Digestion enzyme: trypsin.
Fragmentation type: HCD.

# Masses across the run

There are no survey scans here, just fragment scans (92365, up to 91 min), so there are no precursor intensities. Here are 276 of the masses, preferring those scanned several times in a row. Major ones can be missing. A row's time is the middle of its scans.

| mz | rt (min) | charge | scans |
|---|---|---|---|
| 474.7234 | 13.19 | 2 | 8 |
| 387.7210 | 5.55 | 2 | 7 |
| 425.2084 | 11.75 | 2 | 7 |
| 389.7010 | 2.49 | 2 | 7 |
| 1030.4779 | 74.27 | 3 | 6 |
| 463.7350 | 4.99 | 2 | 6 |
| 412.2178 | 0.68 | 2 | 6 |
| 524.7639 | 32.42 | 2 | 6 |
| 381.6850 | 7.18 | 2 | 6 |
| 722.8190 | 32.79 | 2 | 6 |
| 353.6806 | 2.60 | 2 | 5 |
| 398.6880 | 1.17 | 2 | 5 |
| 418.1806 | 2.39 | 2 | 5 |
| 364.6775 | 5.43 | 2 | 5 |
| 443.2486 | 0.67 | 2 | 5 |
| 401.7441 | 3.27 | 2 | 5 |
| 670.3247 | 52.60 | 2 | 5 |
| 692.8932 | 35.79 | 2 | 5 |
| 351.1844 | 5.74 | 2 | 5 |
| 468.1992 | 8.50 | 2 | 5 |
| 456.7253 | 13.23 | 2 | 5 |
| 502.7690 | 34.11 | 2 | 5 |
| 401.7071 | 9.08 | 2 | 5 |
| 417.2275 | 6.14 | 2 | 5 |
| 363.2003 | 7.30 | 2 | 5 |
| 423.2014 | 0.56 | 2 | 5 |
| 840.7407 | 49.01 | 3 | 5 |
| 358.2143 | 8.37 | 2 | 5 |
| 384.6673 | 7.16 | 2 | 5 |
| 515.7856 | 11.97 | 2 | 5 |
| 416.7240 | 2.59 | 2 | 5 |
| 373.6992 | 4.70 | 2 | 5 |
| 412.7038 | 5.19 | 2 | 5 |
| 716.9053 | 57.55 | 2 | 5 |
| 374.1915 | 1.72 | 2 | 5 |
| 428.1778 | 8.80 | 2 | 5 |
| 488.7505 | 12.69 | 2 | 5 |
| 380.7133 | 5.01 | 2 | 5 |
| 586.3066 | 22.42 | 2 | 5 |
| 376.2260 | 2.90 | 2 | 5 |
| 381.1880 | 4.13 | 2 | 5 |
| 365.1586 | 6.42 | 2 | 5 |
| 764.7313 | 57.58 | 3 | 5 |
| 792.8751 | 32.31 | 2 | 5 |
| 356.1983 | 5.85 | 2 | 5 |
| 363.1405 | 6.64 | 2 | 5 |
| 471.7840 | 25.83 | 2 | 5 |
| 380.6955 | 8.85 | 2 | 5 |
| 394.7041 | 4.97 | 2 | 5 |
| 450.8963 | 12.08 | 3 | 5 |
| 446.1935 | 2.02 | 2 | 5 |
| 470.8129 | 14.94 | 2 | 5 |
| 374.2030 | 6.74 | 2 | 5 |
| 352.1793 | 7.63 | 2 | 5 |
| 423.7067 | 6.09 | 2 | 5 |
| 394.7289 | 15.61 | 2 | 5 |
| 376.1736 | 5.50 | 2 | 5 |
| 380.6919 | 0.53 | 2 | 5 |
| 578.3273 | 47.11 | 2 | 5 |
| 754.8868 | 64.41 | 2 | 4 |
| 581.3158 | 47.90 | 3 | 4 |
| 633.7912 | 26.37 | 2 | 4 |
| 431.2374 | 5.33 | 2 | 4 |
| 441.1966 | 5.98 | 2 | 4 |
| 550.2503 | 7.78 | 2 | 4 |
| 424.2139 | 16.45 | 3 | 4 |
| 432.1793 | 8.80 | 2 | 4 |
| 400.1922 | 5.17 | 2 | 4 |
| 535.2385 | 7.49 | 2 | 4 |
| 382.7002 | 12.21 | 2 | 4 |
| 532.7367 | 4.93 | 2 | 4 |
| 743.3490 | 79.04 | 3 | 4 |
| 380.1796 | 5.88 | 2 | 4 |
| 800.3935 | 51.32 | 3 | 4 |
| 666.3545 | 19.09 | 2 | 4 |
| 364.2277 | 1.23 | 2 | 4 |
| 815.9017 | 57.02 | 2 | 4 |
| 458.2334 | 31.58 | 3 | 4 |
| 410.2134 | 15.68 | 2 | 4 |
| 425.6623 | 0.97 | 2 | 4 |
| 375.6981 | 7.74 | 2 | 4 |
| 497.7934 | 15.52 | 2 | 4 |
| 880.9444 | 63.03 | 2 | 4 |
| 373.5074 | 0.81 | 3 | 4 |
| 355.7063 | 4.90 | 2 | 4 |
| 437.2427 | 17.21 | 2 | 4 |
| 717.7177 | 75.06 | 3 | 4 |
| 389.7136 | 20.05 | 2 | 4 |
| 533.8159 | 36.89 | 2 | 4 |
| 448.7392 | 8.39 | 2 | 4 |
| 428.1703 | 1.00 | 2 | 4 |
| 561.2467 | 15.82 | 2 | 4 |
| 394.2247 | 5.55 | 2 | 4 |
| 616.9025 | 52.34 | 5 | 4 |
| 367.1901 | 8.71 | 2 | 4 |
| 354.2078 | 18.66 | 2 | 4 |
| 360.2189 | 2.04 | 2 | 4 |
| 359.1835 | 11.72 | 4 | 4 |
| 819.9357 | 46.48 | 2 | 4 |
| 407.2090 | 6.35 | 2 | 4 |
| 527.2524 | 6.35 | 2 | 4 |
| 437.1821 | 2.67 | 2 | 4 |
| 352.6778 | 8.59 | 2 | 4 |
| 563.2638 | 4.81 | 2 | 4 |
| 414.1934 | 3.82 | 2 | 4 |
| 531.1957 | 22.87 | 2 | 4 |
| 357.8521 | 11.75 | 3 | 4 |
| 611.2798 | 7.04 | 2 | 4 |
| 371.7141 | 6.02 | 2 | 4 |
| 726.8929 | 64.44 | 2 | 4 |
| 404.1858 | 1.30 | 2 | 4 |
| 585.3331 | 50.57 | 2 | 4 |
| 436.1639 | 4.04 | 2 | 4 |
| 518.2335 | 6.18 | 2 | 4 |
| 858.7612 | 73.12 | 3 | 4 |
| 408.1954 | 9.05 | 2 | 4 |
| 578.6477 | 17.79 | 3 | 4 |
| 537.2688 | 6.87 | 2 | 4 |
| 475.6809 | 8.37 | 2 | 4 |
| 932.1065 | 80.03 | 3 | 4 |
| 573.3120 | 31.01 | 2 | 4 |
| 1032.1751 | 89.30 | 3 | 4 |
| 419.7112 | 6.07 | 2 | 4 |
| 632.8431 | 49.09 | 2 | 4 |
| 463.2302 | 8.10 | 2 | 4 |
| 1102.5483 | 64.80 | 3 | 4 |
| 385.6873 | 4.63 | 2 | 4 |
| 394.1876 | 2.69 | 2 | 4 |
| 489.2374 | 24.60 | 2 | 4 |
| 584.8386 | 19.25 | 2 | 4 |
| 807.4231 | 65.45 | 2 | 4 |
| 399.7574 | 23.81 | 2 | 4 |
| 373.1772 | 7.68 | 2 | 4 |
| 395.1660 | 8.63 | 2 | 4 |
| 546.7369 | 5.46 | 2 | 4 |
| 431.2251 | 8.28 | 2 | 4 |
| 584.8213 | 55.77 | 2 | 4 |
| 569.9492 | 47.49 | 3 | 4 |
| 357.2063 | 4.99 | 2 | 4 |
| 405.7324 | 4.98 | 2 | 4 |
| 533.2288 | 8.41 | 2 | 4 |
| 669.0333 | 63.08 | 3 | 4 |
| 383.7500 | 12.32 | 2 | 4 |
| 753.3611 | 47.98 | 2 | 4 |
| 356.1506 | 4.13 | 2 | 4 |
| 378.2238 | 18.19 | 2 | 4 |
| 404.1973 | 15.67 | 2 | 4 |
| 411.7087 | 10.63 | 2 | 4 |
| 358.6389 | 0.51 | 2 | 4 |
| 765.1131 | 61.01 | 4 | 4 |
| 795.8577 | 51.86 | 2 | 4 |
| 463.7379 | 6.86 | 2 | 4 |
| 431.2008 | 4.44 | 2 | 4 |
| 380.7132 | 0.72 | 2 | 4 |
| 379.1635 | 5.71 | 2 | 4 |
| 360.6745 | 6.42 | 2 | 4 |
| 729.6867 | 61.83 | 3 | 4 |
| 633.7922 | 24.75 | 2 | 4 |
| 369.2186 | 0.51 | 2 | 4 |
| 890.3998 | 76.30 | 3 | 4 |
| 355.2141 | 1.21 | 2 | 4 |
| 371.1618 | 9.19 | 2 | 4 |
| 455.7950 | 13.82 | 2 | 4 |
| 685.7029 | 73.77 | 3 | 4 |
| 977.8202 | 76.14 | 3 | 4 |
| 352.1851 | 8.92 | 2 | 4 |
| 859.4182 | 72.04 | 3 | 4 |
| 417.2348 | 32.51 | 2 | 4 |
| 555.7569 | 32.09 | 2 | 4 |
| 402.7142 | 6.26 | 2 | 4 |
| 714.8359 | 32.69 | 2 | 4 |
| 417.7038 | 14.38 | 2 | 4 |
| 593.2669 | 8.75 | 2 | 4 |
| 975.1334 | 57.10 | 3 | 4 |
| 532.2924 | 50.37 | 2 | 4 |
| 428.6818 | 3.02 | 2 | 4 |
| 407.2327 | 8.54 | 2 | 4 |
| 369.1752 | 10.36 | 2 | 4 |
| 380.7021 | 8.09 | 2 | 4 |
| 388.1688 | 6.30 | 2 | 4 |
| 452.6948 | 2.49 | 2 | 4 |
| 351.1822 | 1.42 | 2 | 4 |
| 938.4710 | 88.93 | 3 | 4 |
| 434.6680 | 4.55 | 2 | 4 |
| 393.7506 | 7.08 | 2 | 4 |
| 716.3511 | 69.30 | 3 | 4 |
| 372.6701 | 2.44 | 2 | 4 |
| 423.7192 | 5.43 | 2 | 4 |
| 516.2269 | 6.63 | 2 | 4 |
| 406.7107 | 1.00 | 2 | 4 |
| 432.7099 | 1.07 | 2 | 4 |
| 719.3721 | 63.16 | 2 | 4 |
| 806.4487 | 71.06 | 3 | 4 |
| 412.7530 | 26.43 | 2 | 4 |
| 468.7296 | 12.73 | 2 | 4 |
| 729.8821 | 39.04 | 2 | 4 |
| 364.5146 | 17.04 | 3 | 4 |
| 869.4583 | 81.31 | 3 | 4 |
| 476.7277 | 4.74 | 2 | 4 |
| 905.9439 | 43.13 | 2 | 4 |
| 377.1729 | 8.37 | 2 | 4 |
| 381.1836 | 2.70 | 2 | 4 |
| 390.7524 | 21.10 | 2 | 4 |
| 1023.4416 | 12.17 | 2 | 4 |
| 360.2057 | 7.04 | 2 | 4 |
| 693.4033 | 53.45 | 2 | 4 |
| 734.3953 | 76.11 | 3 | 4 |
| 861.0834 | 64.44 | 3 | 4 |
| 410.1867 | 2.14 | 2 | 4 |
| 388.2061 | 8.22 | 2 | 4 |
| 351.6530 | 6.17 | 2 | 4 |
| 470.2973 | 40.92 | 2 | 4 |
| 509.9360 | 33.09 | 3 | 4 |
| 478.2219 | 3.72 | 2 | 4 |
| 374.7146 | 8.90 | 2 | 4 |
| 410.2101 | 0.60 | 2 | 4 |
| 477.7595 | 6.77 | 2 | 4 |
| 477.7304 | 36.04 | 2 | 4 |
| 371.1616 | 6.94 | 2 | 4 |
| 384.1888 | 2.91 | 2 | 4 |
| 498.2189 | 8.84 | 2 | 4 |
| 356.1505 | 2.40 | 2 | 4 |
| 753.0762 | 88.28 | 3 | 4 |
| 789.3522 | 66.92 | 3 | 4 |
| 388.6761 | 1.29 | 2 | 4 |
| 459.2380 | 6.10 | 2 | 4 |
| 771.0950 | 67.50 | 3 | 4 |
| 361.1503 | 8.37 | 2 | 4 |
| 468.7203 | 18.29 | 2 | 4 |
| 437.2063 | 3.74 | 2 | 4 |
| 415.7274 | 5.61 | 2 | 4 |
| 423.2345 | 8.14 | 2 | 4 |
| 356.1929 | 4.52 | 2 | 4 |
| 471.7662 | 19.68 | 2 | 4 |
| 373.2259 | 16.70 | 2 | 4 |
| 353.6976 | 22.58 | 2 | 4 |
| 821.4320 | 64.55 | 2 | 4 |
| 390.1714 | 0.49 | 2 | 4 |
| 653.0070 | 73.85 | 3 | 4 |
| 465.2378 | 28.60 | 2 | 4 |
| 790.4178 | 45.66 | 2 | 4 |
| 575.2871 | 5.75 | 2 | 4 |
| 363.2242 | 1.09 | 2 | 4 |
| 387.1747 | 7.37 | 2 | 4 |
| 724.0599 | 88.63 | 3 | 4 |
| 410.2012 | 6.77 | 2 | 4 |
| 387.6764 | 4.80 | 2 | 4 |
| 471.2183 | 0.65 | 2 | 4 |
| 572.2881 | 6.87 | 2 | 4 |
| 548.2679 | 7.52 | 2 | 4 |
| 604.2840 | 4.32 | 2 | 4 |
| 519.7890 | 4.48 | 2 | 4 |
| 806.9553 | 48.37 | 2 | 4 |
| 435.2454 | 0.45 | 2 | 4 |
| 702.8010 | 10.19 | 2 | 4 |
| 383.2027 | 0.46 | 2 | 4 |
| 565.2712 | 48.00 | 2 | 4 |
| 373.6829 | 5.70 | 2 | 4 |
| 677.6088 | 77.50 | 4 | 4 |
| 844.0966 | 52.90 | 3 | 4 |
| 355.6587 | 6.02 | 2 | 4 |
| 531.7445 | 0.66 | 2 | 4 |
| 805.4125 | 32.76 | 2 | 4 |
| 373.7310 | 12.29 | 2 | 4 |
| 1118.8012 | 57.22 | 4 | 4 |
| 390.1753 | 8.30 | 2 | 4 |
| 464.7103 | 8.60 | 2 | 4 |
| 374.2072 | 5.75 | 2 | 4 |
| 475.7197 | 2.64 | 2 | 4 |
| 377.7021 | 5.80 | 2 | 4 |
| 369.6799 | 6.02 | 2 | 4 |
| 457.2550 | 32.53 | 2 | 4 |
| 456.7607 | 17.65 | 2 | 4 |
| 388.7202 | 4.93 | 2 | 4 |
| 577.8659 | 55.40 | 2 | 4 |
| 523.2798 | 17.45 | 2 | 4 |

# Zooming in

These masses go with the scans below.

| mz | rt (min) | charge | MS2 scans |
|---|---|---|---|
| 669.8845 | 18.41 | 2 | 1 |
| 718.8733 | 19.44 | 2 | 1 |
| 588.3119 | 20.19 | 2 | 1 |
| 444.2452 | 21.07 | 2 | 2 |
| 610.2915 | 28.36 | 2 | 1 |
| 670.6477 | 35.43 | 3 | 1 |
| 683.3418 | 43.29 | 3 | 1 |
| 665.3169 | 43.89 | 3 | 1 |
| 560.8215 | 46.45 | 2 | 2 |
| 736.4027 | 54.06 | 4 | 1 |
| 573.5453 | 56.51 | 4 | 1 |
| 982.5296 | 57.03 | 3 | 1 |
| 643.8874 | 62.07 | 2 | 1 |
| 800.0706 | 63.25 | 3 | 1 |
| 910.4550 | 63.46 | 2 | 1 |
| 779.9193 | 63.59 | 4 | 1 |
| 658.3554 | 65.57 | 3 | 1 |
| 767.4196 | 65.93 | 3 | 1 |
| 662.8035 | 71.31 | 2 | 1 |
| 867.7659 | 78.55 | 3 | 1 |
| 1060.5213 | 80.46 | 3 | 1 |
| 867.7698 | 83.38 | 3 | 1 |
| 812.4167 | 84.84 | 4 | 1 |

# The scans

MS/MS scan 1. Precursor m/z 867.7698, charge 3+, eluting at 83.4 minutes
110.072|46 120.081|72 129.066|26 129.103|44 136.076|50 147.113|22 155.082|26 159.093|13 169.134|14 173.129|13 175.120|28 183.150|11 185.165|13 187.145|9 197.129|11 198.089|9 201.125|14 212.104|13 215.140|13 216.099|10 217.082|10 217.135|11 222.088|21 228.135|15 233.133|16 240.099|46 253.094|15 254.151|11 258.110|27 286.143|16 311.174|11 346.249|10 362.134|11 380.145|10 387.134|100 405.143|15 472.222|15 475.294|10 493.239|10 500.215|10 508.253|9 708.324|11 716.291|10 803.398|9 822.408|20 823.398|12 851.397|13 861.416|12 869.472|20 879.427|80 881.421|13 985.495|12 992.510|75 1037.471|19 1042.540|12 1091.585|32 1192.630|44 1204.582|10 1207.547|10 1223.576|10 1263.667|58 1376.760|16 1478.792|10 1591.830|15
Best candidate: EQM[Oxidation]IDTYLNTLATVLGSMEEAKK
Chance of being right: 90%
Next best: none close
Peak annotations:
| m/z | ion |
|---|---|
| 129.103 | y1-H2O |
| 136.076 | imm. Y |
| 147.113 | y1 |
| 173.129 | internal-TV-CO |
| 187.145 | internal-TL-CO |
| 197.129 | internal-TL-H2O |
| 198.089 | internal-NT-H2O |
| 201.125 | internal-TV |
| 215.140 | internal-TL |
| 216.099 | internal-NT |
| 217.082 | internal-DT |
| 228.135 | internal-LN |
| 240.099 | b2-H2O |
| 258.110 | b2 |
| 346.249 | y3 |
| 362.134 | internal-DTY-H2O |
| 380.145 | internal-DTY |
| 387.134 | b3-H2O |
| 405.143 | b3 |
| 475.294 | y4 |
| 500.215 | b4-H2O |
| 716.291 | b6-H2O |
| 822.408 | y7 |
| 861.416 | y8-H2O |
| 879.427 | y8 |
| 992.510 | y9 |
| 1042.540 | y19++ |
| 1091.585 | y10 |
| 1192.630 | y11 |
| 1207.547 | b10-H2O |
| 1263.667 | y12 |
| 1376.760 | y13 |
| 1591.830 | y15 |

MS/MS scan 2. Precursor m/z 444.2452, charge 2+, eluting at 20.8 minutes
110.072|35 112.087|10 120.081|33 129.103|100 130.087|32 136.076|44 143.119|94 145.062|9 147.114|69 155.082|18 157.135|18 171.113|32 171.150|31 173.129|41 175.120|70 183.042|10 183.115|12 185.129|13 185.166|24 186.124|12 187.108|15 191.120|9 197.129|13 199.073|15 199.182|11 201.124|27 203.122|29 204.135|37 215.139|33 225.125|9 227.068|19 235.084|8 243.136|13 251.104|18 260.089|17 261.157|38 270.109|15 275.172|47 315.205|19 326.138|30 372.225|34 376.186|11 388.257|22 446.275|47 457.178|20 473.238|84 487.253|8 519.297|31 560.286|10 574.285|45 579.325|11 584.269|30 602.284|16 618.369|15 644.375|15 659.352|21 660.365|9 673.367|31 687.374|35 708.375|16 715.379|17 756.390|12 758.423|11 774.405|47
Best candidate: LSISN[Deamidated]GPAK
Chance of being right: 99%
Next best: none close
Peak annotations:
| m/z | ion |
|---|---|
| 129.103 | y1-H2O |
| 130.087 | y1-NH3 |
| 147.114 | y1 |
| 173.129 | a2 |
| 183.115 | b2-H2O |
| 201.124 | b2 |
| 260.089 | internal-SN[Deamidated]G |
| 270.109 | internal-N[Deamidated]GP |
| 315.205 | y3 |
| 372.225 | y4 |
| 487.253 | y5 |
| 574.285 | y6 |
| 687.374 | y7 |
| 756.390 | y8-H2O |
| 774.405 | y8 |

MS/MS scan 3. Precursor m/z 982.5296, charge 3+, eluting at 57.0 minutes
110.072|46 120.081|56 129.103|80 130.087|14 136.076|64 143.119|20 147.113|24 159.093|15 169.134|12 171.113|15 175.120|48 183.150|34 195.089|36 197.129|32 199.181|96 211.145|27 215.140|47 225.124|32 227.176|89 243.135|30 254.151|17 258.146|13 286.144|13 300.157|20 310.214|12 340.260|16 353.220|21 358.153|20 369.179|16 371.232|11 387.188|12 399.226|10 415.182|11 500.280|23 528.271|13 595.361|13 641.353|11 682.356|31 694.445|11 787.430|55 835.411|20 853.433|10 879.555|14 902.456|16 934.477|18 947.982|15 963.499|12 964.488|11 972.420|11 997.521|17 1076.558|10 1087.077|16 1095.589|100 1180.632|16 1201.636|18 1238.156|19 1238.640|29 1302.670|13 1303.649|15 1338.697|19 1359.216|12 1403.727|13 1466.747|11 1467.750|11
Best candidate: IILEN[Deamidated]GIPVVSNQVQHSLVDMRPQQK as its M+2 isotope
Chance of being right: 90%
Next best: none close
Peak annotations:
| m/z | ion |
|---|---|
| 110.072 | imm. H |
| 129.103 | y1-H2O |
| 130.087 | y1-NH3 |
| 143.119 | internal-GI-CO |
| 147.113 | y1 |
| 169.134 | internal-PV-CO |
| 171.113 | internal-GI |
| 183.150 | internal-IP-CO |
| 197.129 | internal-PV |
| 199.181 | a2 |
| 211.145 | internal-IP |
| 215.140 | internal-LE-CO |
| 225.124 | internal-LE-H2O |
| 227.176 | b2 |
| 243.135 | internal-LE |
| 258.146 | y2-NH3 |
| 310.214 | internal-IPV |
| 340.260 | b3 |
| 415.182 | internal-LEN[Deamidated]G |
| 500.280 | y4 |
| 641.353 | b6 |
| 787.430 | y6 |
| 902.456 | y7 |
| 947.982 | y16++ |
| 997.521 | y17++ |
| 1087.077 | y19-NH3++ |
| 1095.589 | y19++ |
| 1180.632 | y21++ |
| 1201.636 | y10 |
| 1238.156 | y22++ |
| 1302.670 | y23++ |
| 1338.697 | y11 |
| 1359.216 | y24++ |
| 1466.747 | y12 |
| 1467.750 | y12 iso1 |

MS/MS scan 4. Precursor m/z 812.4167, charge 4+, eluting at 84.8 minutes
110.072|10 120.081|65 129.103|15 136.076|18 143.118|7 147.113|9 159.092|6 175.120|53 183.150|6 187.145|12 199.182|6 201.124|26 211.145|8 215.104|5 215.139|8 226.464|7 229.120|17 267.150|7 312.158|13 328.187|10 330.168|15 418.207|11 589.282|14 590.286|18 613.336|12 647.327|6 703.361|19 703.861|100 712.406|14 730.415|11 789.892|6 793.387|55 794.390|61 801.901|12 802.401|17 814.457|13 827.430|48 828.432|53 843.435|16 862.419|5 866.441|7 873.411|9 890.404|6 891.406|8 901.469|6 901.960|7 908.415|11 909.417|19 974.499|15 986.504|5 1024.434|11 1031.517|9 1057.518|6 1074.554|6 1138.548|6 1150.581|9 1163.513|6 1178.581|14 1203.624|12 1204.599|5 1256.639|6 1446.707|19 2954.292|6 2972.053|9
Best candidate: SENKDDALLAFQIAFDLVENEHQAFLLR
Chance of being right: 50%
Next best: anything else, 50%
Peak annotations:
| m/z | ion |
|---|---|
| 110.072 | imm. H |
| 120.081 | imm. F |
| 175.120 | y1 |
| 730.415 | y6-NH3 |
| 873.411 | b8 |
| 901.469 | y15++ |
| 1057.518 | b10 |
| 1204.599 | b11 |
| 1256.639 | y10 |

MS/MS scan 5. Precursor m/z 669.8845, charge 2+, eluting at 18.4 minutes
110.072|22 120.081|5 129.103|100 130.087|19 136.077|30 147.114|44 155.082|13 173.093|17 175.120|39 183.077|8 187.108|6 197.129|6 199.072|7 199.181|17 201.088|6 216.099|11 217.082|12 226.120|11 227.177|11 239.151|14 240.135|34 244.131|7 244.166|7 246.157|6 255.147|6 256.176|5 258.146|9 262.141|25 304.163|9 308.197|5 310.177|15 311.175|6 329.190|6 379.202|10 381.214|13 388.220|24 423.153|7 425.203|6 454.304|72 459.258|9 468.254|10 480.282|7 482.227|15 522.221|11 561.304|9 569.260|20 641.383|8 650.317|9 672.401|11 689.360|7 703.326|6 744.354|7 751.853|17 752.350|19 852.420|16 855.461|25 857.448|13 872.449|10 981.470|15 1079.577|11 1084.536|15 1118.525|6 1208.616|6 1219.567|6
Best candidate: IIEKPEAVAPGSK
Chance of being right: 90%
Next best: none close
Peak annotations:
| m/z | ion |
|---|---|
| 129.103 | y1-H2O |
| 130.087 | y1-NH3 |
| 147.114 | y1 |
| 199.181 | a2 |
| 227.177 | b2 |
| 388.220 | y4 |
| 459.258 | y5 |
| 855.461 | y9 |
Probable second peptide in the scan: KEAAENTLVAYK, 2+, precursor 668.86. Ions: b2 258.146, y2 310.177, y3 381.214, y4 480.282, b7 744.354, y10 1079.577, y11 1208.616

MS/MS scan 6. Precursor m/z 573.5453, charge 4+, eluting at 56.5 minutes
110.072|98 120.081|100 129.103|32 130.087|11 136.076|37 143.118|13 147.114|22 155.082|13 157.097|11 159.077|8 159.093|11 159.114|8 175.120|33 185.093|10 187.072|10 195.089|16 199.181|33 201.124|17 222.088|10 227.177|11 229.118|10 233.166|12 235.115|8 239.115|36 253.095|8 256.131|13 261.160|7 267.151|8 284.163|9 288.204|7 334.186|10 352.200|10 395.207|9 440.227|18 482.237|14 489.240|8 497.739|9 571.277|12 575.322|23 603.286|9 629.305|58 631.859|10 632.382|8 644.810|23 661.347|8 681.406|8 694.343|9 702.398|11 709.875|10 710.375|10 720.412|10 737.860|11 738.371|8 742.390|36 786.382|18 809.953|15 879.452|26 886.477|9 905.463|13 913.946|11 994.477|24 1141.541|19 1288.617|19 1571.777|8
Best candidate: ILTHPGTPSVFFDHIFSGYR
Chance of being right: 99%
Next best: none close
Peak annotations:
| m/z | ion |
|---|---|
| 110.072 | imm. H |
| 120.081 | imm. F |
| 136.076 | imm. Y |
| 155.082 | internal-PG |
| 157.097 | internal-PS-CO |
| 159.077 | internal-GT |
| 175.120 | y1 |
| 185.093 | internal-PS |
| 199.181 | a2 |
| 227.177 | b2 |
| 233.166 | internal-IF-CO |
| 239.115 | internal-TH |
| 253.095 | internal-DH |
| 256.131 | internal-PGT |
| 261.160 | internal-IF |
| 284.163 | internal-PSV |
| 334.186 | internal-LTH-H2O |
| 352.200 | internal-LTH |
| 395.207 | y3 |
| 440.227 | y7++ |
| 482.237 | y4 |
| 497.739 | y8++ |
| 571.277 | y9++ |
| 629.305 | y5 |
| 644.810 | y10++ |
| 694.343 | y11++ |
| 702.398 | b7-H2O |
| 720.412 | b7 |
| 737.860 | y12++ |
| 742.390 | y6 |
| 786.382 | y13++ |
| 879.452 | y7 |
| 886.477 | b9-H2O |
| 905.463 | b16++ |
| 913.946 | y16++ |
| 994.477 | y8 |
| 1141.541 | y9 |
| 1288.617 | y10 |
| 1571.777 | y13 |

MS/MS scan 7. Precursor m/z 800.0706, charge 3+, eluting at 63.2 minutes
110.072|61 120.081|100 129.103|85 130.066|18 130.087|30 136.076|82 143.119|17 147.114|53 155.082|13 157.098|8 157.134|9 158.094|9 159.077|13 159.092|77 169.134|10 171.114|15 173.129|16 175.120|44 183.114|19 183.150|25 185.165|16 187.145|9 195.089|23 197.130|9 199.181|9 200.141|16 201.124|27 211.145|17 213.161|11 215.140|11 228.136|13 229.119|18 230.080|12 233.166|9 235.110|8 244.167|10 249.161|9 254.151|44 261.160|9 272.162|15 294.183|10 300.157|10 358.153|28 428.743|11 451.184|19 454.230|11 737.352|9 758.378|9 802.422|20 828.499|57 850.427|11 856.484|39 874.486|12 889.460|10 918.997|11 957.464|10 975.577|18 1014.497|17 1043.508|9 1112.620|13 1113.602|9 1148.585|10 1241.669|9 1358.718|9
Best candidate: ASLVNDVDDVEEHFPGTLTAIR
Chance of being right: 90%
Next best: none close
Peak annotations:
| m/z | ion |
|---|---|
| 110.072 | imm. H |
| 120.081 | imm. F |
| 158.094 | y1-NH3 |
| 159.077 | b2 |
| 175.120 | y1 |
| 244.167 | a3 |
| 254.151 | b3-H2O |
| 272.162 | b3 |
| 828.499 | y8 |
| 850.427 | y15++ |
| 957.464 | y17++ |
| 975.577 | y9 |
| 1014.497 | y18++ |
| 1112.620 | y10 |
| 1241.669 | y11 |

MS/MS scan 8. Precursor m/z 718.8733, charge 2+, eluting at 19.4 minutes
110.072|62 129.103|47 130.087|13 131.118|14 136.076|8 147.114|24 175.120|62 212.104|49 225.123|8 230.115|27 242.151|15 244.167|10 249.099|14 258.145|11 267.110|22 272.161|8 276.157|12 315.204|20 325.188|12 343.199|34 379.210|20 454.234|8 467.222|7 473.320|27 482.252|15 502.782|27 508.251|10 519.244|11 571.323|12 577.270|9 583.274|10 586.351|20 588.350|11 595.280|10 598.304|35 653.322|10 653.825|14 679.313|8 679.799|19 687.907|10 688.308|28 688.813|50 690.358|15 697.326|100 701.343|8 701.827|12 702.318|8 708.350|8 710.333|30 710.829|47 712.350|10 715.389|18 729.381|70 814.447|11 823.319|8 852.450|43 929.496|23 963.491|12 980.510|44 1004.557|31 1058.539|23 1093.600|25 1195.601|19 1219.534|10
Best candidate: IQHESIPLNEEK
Chance of being right: 99%
Next best: none close
Peak annotations:
| m/z | ion |
|---|---|
| 110.072 | imm. H |
| 129.103 | y1-H2O |
| 130.087 | y1-NH3 |
| 147.114 | y1 |
| 225.123 | b2-NH3 |
| 242.151 | b2 |
| 258.145 | y2-H2O |
| 276.157 | y2 |
| 325.188 | internal-PLN |
| 379.210 | b3 |
| 454.234 | internal-PLNE |
| 508.251 | b4 |
| 519.244 | y4 |
| 577.270 | b5-H2O |
| 583.274 | internal-PLNEE |
| 595.280 | b5 |
| 598.304 | y10++ |
| 653.322 | y11-H2O++ |
| 653.825 | y11-NH3++ |
| 690.358 | b6-H2O |
| 712.350 | y6-NH3 |
| 729.381 | y6 |
| 929.496 | y8 |
| 1058.539 | y9 |
| 1195.601 | y10 |

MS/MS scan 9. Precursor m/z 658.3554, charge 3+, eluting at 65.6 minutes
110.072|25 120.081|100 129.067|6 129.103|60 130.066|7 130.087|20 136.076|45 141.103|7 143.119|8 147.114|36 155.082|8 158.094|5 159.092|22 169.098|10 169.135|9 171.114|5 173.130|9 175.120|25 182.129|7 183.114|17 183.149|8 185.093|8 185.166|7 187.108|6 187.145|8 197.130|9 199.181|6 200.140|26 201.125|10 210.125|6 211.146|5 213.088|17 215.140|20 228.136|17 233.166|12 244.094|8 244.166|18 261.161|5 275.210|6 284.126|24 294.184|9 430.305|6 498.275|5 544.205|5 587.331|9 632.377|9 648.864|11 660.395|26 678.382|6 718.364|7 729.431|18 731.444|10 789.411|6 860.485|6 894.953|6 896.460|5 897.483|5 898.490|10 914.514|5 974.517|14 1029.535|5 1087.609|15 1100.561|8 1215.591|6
Best candidate: EIPGFPVYGVANPTVSGIR
Chance of being right: 60%
Next best: anything else, 40%
Peak annotations:
| m/z | ion |
|---|---|
| 120.081 | imm. F |
| 136.076 | imm. Y |
| 158.094 | y1-NH3 |
| 175.120 | y1 |
| 215.140 | a2 |
| 228.136 | internal-GVA |
| 498.275 | internal-PGFPV |
| 632.377 | y6 |
| 729.431 | y7 |
| 897.483 | y9-NH3 |
| 914.514 | y9 |

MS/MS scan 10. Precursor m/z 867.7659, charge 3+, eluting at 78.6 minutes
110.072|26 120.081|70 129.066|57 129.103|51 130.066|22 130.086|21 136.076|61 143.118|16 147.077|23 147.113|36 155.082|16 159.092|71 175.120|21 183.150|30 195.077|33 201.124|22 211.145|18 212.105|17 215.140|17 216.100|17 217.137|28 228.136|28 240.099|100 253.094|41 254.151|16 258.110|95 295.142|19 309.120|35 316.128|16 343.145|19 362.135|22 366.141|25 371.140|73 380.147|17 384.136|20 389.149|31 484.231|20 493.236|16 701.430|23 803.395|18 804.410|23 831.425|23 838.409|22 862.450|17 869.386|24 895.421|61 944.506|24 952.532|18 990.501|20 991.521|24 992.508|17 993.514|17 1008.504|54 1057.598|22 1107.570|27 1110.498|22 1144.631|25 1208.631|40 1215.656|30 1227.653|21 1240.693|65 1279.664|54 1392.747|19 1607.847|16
Best candidate: EQMIDTYLNTLATVLGSM[Oxidation]EEAKK
Chance of being right: 99%
Next best: none close
Peak annotations:
| m/z | ion |
|---|---|
| 129.103 | y1-H2O |
| 130.086 | y1-NH3 |
| 136.076 | imm. Y |
| 147.113 | y1 |
| 240.099 | b2-H2O |
| 258.110 | b2 |
| 362.135 | internal-DTY-H2O |
| 371.140 | b3-H2O |
| 380.147 | internal-DTY |
| 389.149 | b3 |
| 484.231 | b4-H2O |
| 493.236 | internal-IDTY |
| 804.410 | y15++ |
| 831.425 | y8-CH4SO |
| 838.409 | y7 |
| 895.421 | y8 |
| 944.506 | y9-CH4SO |
| 990.501 | y9-H2O |
| 1008.504 | y9 |
| 1107.570 | y10 |
| 1144.631 | y11-CH4SO |
| 1208.631 | y11 |
| 1215.656 | y12-CH4SO |
| 1279.664 | y12 |
| 1392.747 | y13 |
| 1607.847 | y15 |

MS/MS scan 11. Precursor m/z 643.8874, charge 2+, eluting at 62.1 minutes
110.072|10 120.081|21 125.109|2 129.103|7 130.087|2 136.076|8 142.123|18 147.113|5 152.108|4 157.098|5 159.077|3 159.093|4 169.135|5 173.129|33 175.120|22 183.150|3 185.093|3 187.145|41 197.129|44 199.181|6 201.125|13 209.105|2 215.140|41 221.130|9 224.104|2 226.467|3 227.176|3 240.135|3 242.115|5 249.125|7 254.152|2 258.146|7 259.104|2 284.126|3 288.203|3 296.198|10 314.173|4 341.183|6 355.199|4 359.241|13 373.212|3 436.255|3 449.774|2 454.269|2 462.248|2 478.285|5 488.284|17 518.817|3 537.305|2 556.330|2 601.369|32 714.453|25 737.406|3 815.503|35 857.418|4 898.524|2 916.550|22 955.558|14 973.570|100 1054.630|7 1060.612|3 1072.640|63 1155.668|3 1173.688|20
Best candidate: ITVGTTILEALR
Chance of being right: 99%
Next best: none close
Peak annotations:
| m/z | ion |
|---|---|
| 129.103 | internal-VG-CO |
| 157.098 | internal-VG |
| 159.077 | internal-GT |
| 173.129 | internal-TV-CO |
| 175.120 | y1 |
| 187.145 | a2 |
| 197.129 | b2-H2O |
| 199.181 | internal-IL-CO |
| 201.125 | internal-TV |
| 215.140 | b2 |
| 227.176 | internal-IL |
| 240.135 | internal-TVG-H2O |
| 258.146 | internal-TVG |
| 288.203 | y2 |
| 296.198 | b3-H2O |
| 314.173 | internal-LEA |
| 359.241 | y3 |
| 373.212 | internal-GTTI |
| 449.774 | y8-H2O++ |
| 454.269 | b5-H2O |
| 478.285 | y9-H2O++ |
| 488.284 | y4 |
| 601.369 | y5 |
| 714.453 | y6 |
| 815.503 | y7 |
| 916.550 | y8 |
| 955.558 | y9-H2O |
| 973.570 | y9 |
| 1054.630 | y10-H2O |
| 1072.640 | y10 |
| 1155.668 | y11-H2O |
| 1173.688 | y11 |

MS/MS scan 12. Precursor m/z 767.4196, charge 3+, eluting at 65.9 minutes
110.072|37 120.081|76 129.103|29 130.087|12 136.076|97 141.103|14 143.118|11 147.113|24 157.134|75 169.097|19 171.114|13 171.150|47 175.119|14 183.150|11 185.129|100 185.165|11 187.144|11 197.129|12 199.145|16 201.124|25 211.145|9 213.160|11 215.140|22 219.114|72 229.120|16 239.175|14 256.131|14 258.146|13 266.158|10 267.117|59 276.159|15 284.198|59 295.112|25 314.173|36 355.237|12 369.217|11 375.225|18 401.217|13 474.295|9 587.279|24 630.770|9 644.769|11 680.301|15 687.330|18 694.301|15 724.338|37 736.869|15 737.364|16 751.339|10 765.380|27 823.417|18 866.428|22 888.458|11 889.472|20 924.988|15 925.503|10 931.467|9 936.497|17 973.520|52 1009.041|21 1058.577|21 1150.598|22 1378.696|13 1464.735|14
Best candidate: ALVAPASLIAQNAGIEGEVVVEK plus a sodium ion in place of a proton (+21.982 Da), site not determined
Chance of being right: 40%
Next best: anything else, 60%
Peak annotations:
| m/z | ion |
|---|---|
| 129.103 | y1-H2O |
| 130.087 | y1-NH3 |
| 147.113 | y1 |
| 157.134 | a2 |
| 185.129 | b2 |
| 256.131 | internal-PAS |
| 258.146 | y2-H2O |
| 276.159 | y2 |
| 284.198 | b3 |
| 355.237 | b4 |
| 369.217 | internal-PASL |
| 375.225 | y3 |
| 474.295 | y4 |
| 889.472 | y17++ |
| 924.988 | y18++ |
| 973.520 | y19++ |
| 1009.041 | y20++ |
| 1058.577 | y21++ |
| 1464.735 | y14 |

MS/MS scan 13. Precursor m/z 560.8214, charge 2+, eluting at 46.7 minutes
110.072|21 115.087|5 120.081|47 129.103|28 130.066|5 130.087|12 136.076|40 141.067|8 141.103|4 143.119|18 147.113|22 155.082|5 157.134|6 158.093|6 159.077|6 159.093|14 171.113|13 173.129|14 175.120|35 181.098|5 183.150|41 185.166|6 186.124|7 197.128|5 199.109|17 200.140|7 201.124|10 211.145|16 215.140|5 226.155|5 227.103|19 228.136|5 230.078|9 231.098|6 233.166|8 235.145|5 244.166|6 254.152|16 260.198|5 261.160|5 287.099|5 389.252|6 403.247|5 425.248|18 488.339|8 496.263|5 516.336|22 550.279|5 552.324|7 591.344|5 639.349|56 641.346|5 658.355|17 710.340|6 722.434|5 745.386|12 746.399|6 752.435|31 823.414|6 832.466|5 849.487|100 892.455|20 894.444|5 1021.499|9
Best candidate: GTIPLSTYLR
Chance of being right: 99%
Next best: none close
Peak annotations:
| m/z | ion |
|---|---|
| 136.076 | imm. Y |
| 141.067 | b2-H2O |
| 158.093 | y1-NH3 |
| 159.077 | b2 |
| 175.120 | y1 |
| 244.166 | a3 |
| 254.152 | b3-H2O |
| 425.248 | y7++ |
| 639.349 | y5 |
| 752.435 | y6 |
| 832.466 | y7-NH3 |
| 849.487 | y7 |

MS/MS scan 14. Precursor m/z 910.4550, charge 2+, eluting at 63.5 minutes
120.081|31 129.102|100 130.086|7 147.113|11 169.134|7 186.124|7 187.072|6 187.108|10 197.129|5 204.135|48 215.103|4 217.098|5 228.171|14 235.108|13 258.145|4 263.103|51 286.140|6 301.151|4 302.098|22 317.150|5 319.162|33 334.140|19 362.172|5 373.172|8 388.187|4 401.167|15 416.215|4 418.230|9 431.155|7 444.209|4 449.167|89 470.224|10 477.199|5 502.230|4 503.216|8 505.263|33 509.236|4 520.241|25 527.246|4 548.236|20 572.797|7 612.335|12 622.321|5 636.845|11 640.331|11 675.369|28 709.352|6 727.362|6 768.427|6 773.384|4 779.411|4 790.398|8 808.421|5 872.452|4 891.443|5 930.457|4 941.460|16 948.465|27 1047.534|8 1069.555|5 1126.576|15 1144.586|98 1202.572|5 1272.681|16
Best candidate: FDADVKPVGTDGISVDGK
Chance of being right: 99%
Next best: none close
Peak annotations:
| m/z | ion |
|---|---|
| 120.081 | imm. F |
| 129.102 | y1-H2O |
| 130.086 | y1-NH3 |
| 147.113 | y1 |
| 169.134 | internal-PV-CO |
| 186.124 | y2-H2O |
| 187.072 | internal-DA |
| 187.108 | y2-NH3 |
| 197.129 | internal-PV |
| 204.135 | y2 |
| 215.103 | internal-DV |
| 228.171 | internal-VK |
| 235.108 | a2 |
| 258.145 | internal-VGT |
| 263.103 | b2 |
| 286.140 | internal-ADV |
| 301.151 | y3-H2O |
| 302.098 | internal-DAD |
| 319.162 | y3 |
| 334.140 | b3 |
| 373.172 | internal-VGTD |
| 401.167 | internal-DADV |
| 418.230 | y4 |
| 431.155 | b4-H2O |
| 449.167 | b4 |
| 470.224 | internal-PVGTD |
| 505.263 | y5 |
| 520.241 | a5 |
| 527.246 | internal-PVGTDG |
| 548.236 | b5 |
| 572.797 | y12++ |
| 636.845 | y13++ |
| 675.369 | y7 |
| 773.384 | b7 |
| 779.411 | y16++ |
| 790.398 | y8 |
| 872.452 | b8 |
| 891.443 | y9 |
| 930.457 | y10-H2O |
| 948.465 | y10 |
| 1047.534 | y11 |
| 1126.576 | y12-H2O |
| 1144.586 | y12 |
| 1202.572 | b12 |
| 1272.681 | y13 |

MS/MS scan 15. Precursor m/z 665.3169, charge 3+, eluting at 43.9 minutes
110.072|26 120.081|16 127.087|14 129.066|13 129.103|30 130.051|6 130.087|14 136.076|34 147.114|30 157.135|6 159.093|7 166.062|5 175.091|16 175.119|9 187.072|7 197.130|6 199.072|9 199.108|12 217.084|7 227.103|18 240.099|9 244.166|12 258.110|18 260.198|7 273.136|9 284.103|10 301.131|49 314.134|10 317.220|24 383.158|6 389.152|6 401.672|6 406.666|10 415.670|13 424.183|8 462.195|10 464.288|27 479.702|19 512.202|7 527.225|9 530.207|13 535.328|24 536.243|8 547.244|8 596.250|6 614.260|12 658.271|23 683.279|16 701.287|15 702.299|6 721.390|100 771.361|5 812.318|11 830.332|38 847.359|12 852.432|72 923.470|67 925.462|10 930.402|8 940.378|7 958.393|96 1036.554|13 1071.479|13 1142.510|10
Best candidate: YHPESSEQLAMGEAFGIK
Chance of being right: 99%
Next best: none close
Peak annotations:
| m/z | ion |
|---|---|
| 110.072 | imm. H |
| 120.081 | imm. F |
| 129.103 | y1-H2O |
| 130.087 | y1-NH3 |
| 136.076 | imm. Y |
| 147.114 | y1 |
| 187.072 | internal-GE |
| 199.072 | internal-ES-H2O |
| 199.108 | internal-PE-CO |
| 217.084 | internal-ES |
| 227.103 | internal-PE |
| 240.099 | internal-EQ-H2O |
| 258.110 | internal-EQ |
| 260.198 | y2 |
| 273.136 | a2 |
| 301.131 | b2 |
| 314.134 | internal-PES |
| 317.220 | y3 |
| 389.152 | internal-AMGE |
| 406.666 | b7-H2O++ |
| 415.670 | b7++ |
| 464.288 | y4 |
| 479.702 | b8++ |
| 527.225 | b4 |
| 535.328 | y5 |
| 536.243 | b9++ |
| 596.250 | b5-H2O |
| 614.260 | b5 |
| 658.271 | internal-PESSEQ |
| 683.279 | b6-H2O |
| 701.287 | b6 |
| 721.390 | y7 |
| 812.318 | b7-H2O |
| 830.332 | b7 |
| 852.432 | y8 |
| 923.470 | y9 |
| 930.402 | a8 |
| 940.378 | b8-H2O |
| 958.393 | b8 |
| 1036.554 | y10 |
| 1071.479 | b9 |
| 1142.510 | b10 |

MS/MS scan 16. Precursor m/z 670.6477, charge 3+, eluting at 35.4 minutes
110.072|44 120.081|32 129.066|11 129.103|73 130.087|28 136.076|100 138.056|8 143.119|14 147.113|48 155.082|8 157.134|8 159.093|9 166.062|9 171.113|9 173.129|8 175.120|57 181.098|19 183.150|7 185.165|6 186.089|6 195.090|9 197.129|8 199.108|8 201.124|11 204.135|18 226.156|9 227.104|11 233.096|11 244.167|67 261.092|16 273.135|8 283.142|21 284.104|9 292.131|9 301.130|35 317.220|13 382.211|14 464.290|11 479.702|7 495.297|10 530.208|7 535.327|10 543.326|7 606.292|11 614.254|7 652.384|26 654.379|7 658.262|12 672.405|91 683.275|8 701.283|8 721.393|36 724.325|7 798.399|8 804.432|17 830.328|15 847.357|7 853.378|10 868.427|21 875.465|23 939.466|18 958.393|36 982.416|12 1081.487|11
Relative to scan 15, the neutral mass is about 15.99 Da heavier. Recurring here: that scan's b7, b8, b8++, y1, y3, y4, y5 and y7. Moved by the same mass: that scan's y8 to 868.427, y9 to 939.466.
Best candidate: YHPESSEQLAM[Oxidation]GEAFGIK
Chance of being right: 99%
Next best: none close
Peak annotations:
| m/z | ion |
|---|---|
| 110.072 | imm. H |
| 120.081 | imm. F |
| 129.103 | y1-H2O |
| 130.087 | y1-NH3 |
| 136.076 | imm. Y |
| 143.119 | internal-GI-CO |
| 147.113 | y1 |
| 171.113 | internal-GI |
| 199.108 | internal-PE-CO |
| 227.104 | internal-PE |
| 273.135 | a2 |
| 301.130 | b2 |
| 317.220 | y3 |
| 464.290 | y4 |
| 479.702 | b8++ |
| 530.208 | internal-PESSE |
| 535.327 | y5 |
| 614.254 | b5 |
| 683.275 | b6-H2O |
| 701.283 | b6 |
| 721.393 | y7 |
| 804.432 | y8-CH4SO |
| 830.328 | b7 |
| 847.357 | b15++ |
| 868.427 | y8 |
| 875.465 | y9-CH4SO |
| 939.466 | y9 |
| 958.393 | b8 |

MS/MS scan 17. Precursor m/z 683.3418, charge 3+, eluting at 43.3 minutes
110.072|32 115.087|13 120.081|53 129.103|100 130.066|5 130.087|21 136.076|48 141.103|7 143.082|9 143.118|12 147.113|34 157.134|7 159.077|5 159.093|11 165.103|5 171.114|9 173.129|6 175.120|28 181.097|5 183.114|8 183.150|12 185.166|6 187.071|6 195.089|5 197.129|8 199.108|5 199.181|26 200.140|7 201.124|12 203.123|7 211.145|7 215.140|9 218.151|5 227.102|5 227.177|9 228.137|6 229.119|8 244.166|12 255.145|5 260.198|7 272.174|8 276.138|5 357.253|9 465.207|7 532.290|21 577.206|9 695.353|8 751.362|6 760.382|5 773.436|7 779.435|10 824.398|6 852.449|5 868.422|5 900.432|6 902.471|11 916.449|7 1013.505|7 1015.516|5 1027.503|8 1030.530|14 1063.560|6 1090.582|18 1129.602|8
Best candidate: EDLARPVLGGSEEYPYPR
Chance of being right: 90%
Next best: none close
Peak annotations:
| m/z | ion |
|---|---|
| 136.076 | imm. Y |
| 175.120 | y1 |
| 255.145 | y2-NH3 |
| 272.174 | y2 |
| 532.290 | y4 |
| 695.353 | y5 |
| 824.398 | y6 |
| 902.471 | y16++ |

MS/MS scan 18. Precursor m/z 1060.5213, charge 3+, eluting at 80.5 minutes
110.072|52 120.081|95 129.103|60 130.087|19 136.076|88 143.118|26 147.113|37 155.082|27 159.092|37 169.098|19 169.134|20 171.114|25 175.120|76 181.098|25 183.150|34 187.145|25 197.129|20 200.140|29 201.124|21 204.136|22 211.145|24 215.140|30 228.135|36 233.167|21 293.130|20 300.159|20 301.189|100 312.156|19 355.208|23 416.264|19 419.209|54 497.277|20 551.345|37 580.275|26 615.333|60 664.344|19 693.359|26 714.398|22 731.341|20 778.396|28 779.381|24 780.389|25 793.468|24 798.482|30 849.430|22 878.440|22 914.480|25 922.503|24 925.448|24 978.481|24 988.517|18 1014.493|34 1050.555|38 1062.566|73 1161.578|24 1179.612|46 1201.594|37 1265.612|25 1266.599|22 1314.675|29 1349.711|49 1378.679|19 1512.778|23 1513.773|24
Best candidate: EAHEILSYAFDQGINIIDTAEAYPVPM[Oxidation]R
Chance of being right: 90%
Next best: none close
Peak annotations:
| m/z | ion |
|---|---|
| 110.072 | imm. H |
| 120.081 | imm. F |
| 136.076 | imm. Y |
| 175.120 | y1 |
| 355.208 | y3-CH4SO |
| 419.209 | y3 |
| 580.275 | b5 |
| 615.333 | y5 |
| 693.359 | b6 |
| 714.398 | y6-CH4SO |
| 731.341 | b13++ |
| 778.396 | y6 |
| 779.381 | b14-NH3++ |
| 780.389 | b7 |
| 849.430 | y7 |
| 914.480 | y8-CH4SO |
| 925.448 | b8-H2O |
| 978.481 | y8 |
| 1014.493 | b9 |
| 1161.578 | b10 |
| 1201.594 | b22++ |
| 1265.612 | y11 |
| 1314.675 | y12-CH4SO |
| 1378.679 | y12 |

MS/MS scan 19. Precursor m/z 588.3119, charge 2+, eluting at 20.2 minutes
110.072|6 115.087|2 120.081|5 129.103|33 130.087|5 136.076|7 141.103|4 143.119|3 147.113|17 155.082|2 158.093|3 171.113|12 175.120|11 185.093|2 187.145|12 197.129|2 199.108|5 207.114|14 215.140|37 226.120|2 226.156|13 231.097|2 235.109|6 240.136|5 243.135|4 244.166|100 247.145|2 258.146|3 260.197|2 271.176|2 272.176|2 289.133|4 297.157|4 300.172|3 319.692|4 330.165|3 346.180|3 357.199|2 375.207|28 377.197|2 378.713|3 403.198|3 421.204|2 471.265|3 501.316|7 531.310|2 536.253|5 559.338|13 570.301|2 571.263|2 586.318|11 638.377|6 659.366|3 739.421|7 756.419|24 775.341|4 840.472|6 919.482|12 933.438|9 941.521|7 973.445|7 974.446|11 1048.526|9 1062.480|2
Best candidate: SFTTTHGLGVR
Chance of being right: 99%
Next best: none close
Peak annotations:
| m/z | ion |
|---|---|
| 110.072 | imm. H |
| 120.081 | imm. F |
| 158.093 | y1-NH3 |
| 175.120 | y1 |
| 207.114 | a2 |
| 235.109 | b2 |
| 319.692 | y6++ |
| 471.265 | y9++ |
| 501.316 | y5 |
| 638.377 | y6 |
| 739.421 | y7 |
| 840.472 | y8 |
| 941.521 | y9 |

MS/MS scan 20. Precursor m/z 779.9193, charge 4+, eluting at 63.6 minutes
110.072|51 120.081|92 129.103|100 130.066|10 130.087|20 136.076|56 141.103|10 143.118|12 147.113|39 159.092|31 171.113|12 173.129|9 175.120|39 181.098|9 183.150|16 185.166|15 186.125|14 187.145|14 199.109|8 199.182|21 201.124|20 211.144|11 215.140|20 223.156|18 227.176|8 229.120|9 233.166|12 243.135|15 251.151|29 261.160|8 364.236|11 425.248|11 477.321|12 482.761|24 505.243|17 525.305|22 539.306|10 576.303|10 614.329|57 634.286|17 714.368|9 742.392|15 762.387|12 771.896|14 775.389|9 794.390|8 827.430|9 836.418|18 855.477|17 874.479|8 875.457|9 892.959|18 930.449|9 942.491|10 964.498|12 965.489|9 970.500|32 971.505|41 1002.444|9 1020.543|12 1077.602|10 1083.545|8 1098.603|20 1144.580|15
Best candidate: HLILKEDDIVGVLETDDIKDLQPLNDR
Chance of being right: 99%
Next best: none close
Peak annotations:
| m/z | ion |
|---|---|
| 110.072 | imm. H |
| 175.120 | y1 |
| 223.156 | a2 |
| 251.151 | b2 |
| 364.236 | b3 |
| 425.248 | b7++ |
| 477.321 | b4 |
| 482.761 | b8++ |
| 539.306 | b9++ |
| 614.329 | y5 |
| 742.392 | y6 |
| 771.896 | y13++ |
| 836.418 | y14++ |
| 855.477 | y7 |
| 892.959 | y15++ |
| 942.491 | y16++ |
| 970.500 | y8 |
| 1020.543 | y18++ |
| 1077.602 | b9 |
| 1098.603 | y9 |

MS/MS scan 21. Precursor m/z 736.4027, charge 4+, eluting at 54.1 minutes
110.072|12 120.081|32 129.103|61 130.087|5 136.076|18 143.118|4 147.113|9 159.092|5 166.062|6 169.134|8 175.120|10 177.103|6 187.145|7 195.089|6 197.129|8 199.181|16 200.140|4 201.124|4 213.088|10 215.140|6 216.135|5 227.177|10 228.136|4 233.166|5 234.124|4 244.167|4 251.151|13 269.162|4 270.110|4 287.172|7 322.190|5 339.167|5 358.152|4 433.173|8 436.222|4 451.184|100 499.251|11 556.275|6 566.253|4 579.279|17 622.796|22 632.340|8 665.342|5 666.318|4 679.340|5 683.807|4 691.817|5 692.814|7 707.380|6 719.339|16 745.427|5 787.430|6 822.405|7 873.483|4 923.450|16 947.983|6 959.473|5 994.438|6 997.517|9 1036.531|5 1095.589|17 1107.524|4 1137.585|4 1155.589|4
Best candidate: IILENGIPVVSNQVQHSLVDMRPQQK
Chance of being right: 40%
Next best: IILENGIPVVSNQVQHSIVDMRPQQK, 20%; anything else, 40%
Peak annotations for the leading candidate:
| m/z | ion |
|---|---|
| 110.072 | imm. H |
| 129.103 | y1-H2O |
| 130.087 | y1-NH3 |
| 147.113 | y1 |
| 199.181 | a2 |
| 227.177 | b2 |
| 665.342 | y17+++ |
| 787.430 | y6 |
| 947.983 | y16++ |
| 997.517 | y17++ |
| 1095.589 | y19++ |

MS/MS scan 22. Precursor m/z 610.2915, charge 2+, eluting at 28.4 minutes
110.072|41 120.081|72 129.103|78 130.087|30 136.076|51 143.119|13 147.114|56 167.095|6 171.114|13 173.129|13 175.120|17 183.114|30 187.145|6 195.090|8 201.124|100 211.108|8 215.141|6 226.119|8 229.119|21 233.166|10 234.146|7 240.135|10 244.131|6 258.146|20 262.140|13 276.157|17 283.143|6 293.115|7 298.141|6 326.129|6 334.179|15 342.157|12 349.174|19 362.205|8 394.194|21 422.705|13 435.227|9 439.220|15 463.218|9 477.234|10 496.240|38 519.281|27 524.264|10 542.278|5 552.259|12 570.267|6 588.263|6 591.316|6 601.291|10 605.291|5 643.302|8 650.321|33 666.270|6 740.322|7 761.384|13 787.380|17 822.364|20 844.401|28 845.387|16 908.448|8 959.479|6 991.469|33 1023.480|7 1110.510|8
Best candidate: EVFGHMGLSDK
Chance of being right: 99%
Next best: none close
Peak annotations:
| m/z | ion |
|---|---|
| 110.072 | imm. H |
| 120.081 | imm. F |
| 129.103 | y1-H2O |
| 130.087 | y1-NH3 |
| 143.119 | internal-GL-CO |
| 147.114 | y1 |
| 167.095 | internal-GH-CO |
| 171.114 | internal-GL |
| 195.090 | internal-GH |
| 201.124 | a2 |
| 211.108 | b2-H2O |
| 229.119 | b2 |
| 240.135 | internal-GLS-H2O |
| 244.131 | y2-H2O |
| 258.146 | internal-GLS |
| 262.140 | y2 |
| 326.129 | internal-GHM |
| 342.157 | b6-H2O++ |
| 349.174 | y3 |
| 394.194 | y7++ |
| 422.705 | y8++ |
| 496.240 | y9++ |
| 519.281 | y5 |
| 542.278 | a5 |
| 552.259 | b5-H2O |
| 570.267 | b5 |
| 601.291 | precursor-H2O++ |
| 650.321 | y6 |
| 740.322 | b7-H2O |
| 787.380 | y7 |
| 844.401 | y8 |
| 991.469 | y9 |

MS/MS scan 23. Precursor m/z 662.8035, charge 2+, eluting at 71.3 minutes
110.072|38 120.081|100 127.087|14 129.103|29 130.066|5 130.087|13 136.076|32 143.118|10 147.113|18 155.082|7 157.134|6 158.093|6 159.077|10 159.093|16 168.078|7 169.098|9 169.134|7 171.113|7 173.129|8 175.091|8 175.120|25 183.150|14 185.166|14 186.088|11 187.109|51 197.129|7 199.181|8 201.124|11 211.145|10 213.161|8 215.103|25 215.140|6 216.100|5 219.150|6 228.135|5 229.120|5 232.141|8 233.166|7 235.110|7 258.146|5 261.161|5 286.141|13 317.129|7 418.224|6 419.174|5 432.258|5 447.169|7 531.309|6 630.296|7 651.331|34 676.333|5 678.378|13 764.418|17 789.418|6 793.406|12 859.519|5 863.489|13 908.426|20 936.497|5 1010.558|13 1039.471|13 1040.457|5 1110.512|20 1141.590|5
Best candidate: DVAMDDFLWGR
Chance of being right: 99%
Next best: none close
Peak annotations:
| m/z | ion |
|---|---|
| 120.081 | imm. F |
| 143.118 | internal-VA-CO |
| 158.093 | y1-NH3 |
| 159.093 | imm. W |
| 171.113 | internal-VA |
| 175.120 | y1 |
| 187.109 | a2 |
| 215.103 | b2 |
| 232.141 | y2 |
| 233.166 | internal-FL-CO |
| 258.146 | a3 |
| 261.161 | internal-FL |
| 286.141 | b3 |
| 418.224 | y3 |
| 531.309 | y4 |
| 678.378 | y5 |
| 793.406 | y6 |
| 908.426 | y7 |
| 1039.471 | y8 |
| 1110.512 | y9 |

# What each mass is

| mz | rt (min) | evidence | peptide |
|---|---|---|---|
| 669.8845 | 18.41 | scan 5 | IIEKPEAVAPGSK |
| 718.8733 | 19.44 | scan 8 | IQHESIPLNEEK |
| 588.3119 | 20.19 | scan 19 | SFTTTHGLGVR |
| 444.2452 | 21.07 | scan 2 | LSISN[Deamidated]GPAK |
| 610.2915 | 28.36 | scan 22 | EVFGHMGLSDK |
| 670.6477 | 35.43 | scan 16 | YHPESSEQLAM[Oxidation]GEAFGIK |
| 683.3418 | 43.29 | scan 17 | EDLARPVLGGSEEYPYPR |
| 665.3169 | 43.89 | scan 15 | YHPESSEQLAMGEAFGIK |
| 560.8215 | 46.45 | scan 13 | GTIPLSTYLR |
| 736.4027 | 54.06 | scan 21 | IILENGIPVVSNQVQHSLVDMRPQQK (only a guess) |
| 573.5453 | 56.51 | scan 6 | ILTHPGTPSVFFDHIFSGYR |
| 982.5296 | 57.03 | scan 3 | IILEN[Deamidated]GIPVVSNQVQHSLVDMRPQQK as its M+2 isotope |
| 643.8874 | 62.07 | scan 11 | ITVGTTILEALR |
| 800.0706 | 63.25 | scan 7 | ASLVNDVDDVEEHFPGTLTAIR |
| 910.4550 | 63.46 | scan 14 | FDADVKPVGTDGISVDGK |
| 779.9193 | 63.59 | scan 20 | HLILKEDDIVGVLETDDIKDLQPLNDR |
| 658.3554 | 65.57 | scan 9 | EIPGFPVYGVANPTVSGIR (uncertain) |
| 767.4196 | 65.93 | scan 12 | ALVAPASLIAQNAGIEGEVVVEK + a sodium ion in place of a proton (+21.982 Da) (site open) (only a guess) |
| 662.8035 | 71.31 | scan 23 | DVAMDDFLWGR |
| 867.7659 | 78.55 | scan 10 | EQMIDTYLNTLATVLGSM[Oxidation]EEAKK |
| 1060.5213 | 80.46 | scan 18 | EAHEILSYAFDQGINIIDTAEAYPVPM[Oxidation]R |
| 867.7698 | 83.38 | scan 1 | EQM[Oxidation]IDTYLNTLATVLGSMEEAKK |
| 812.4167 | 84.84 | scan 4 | SENKDDALLAFQIAFDLVENEHQAFLLR (uncertain) |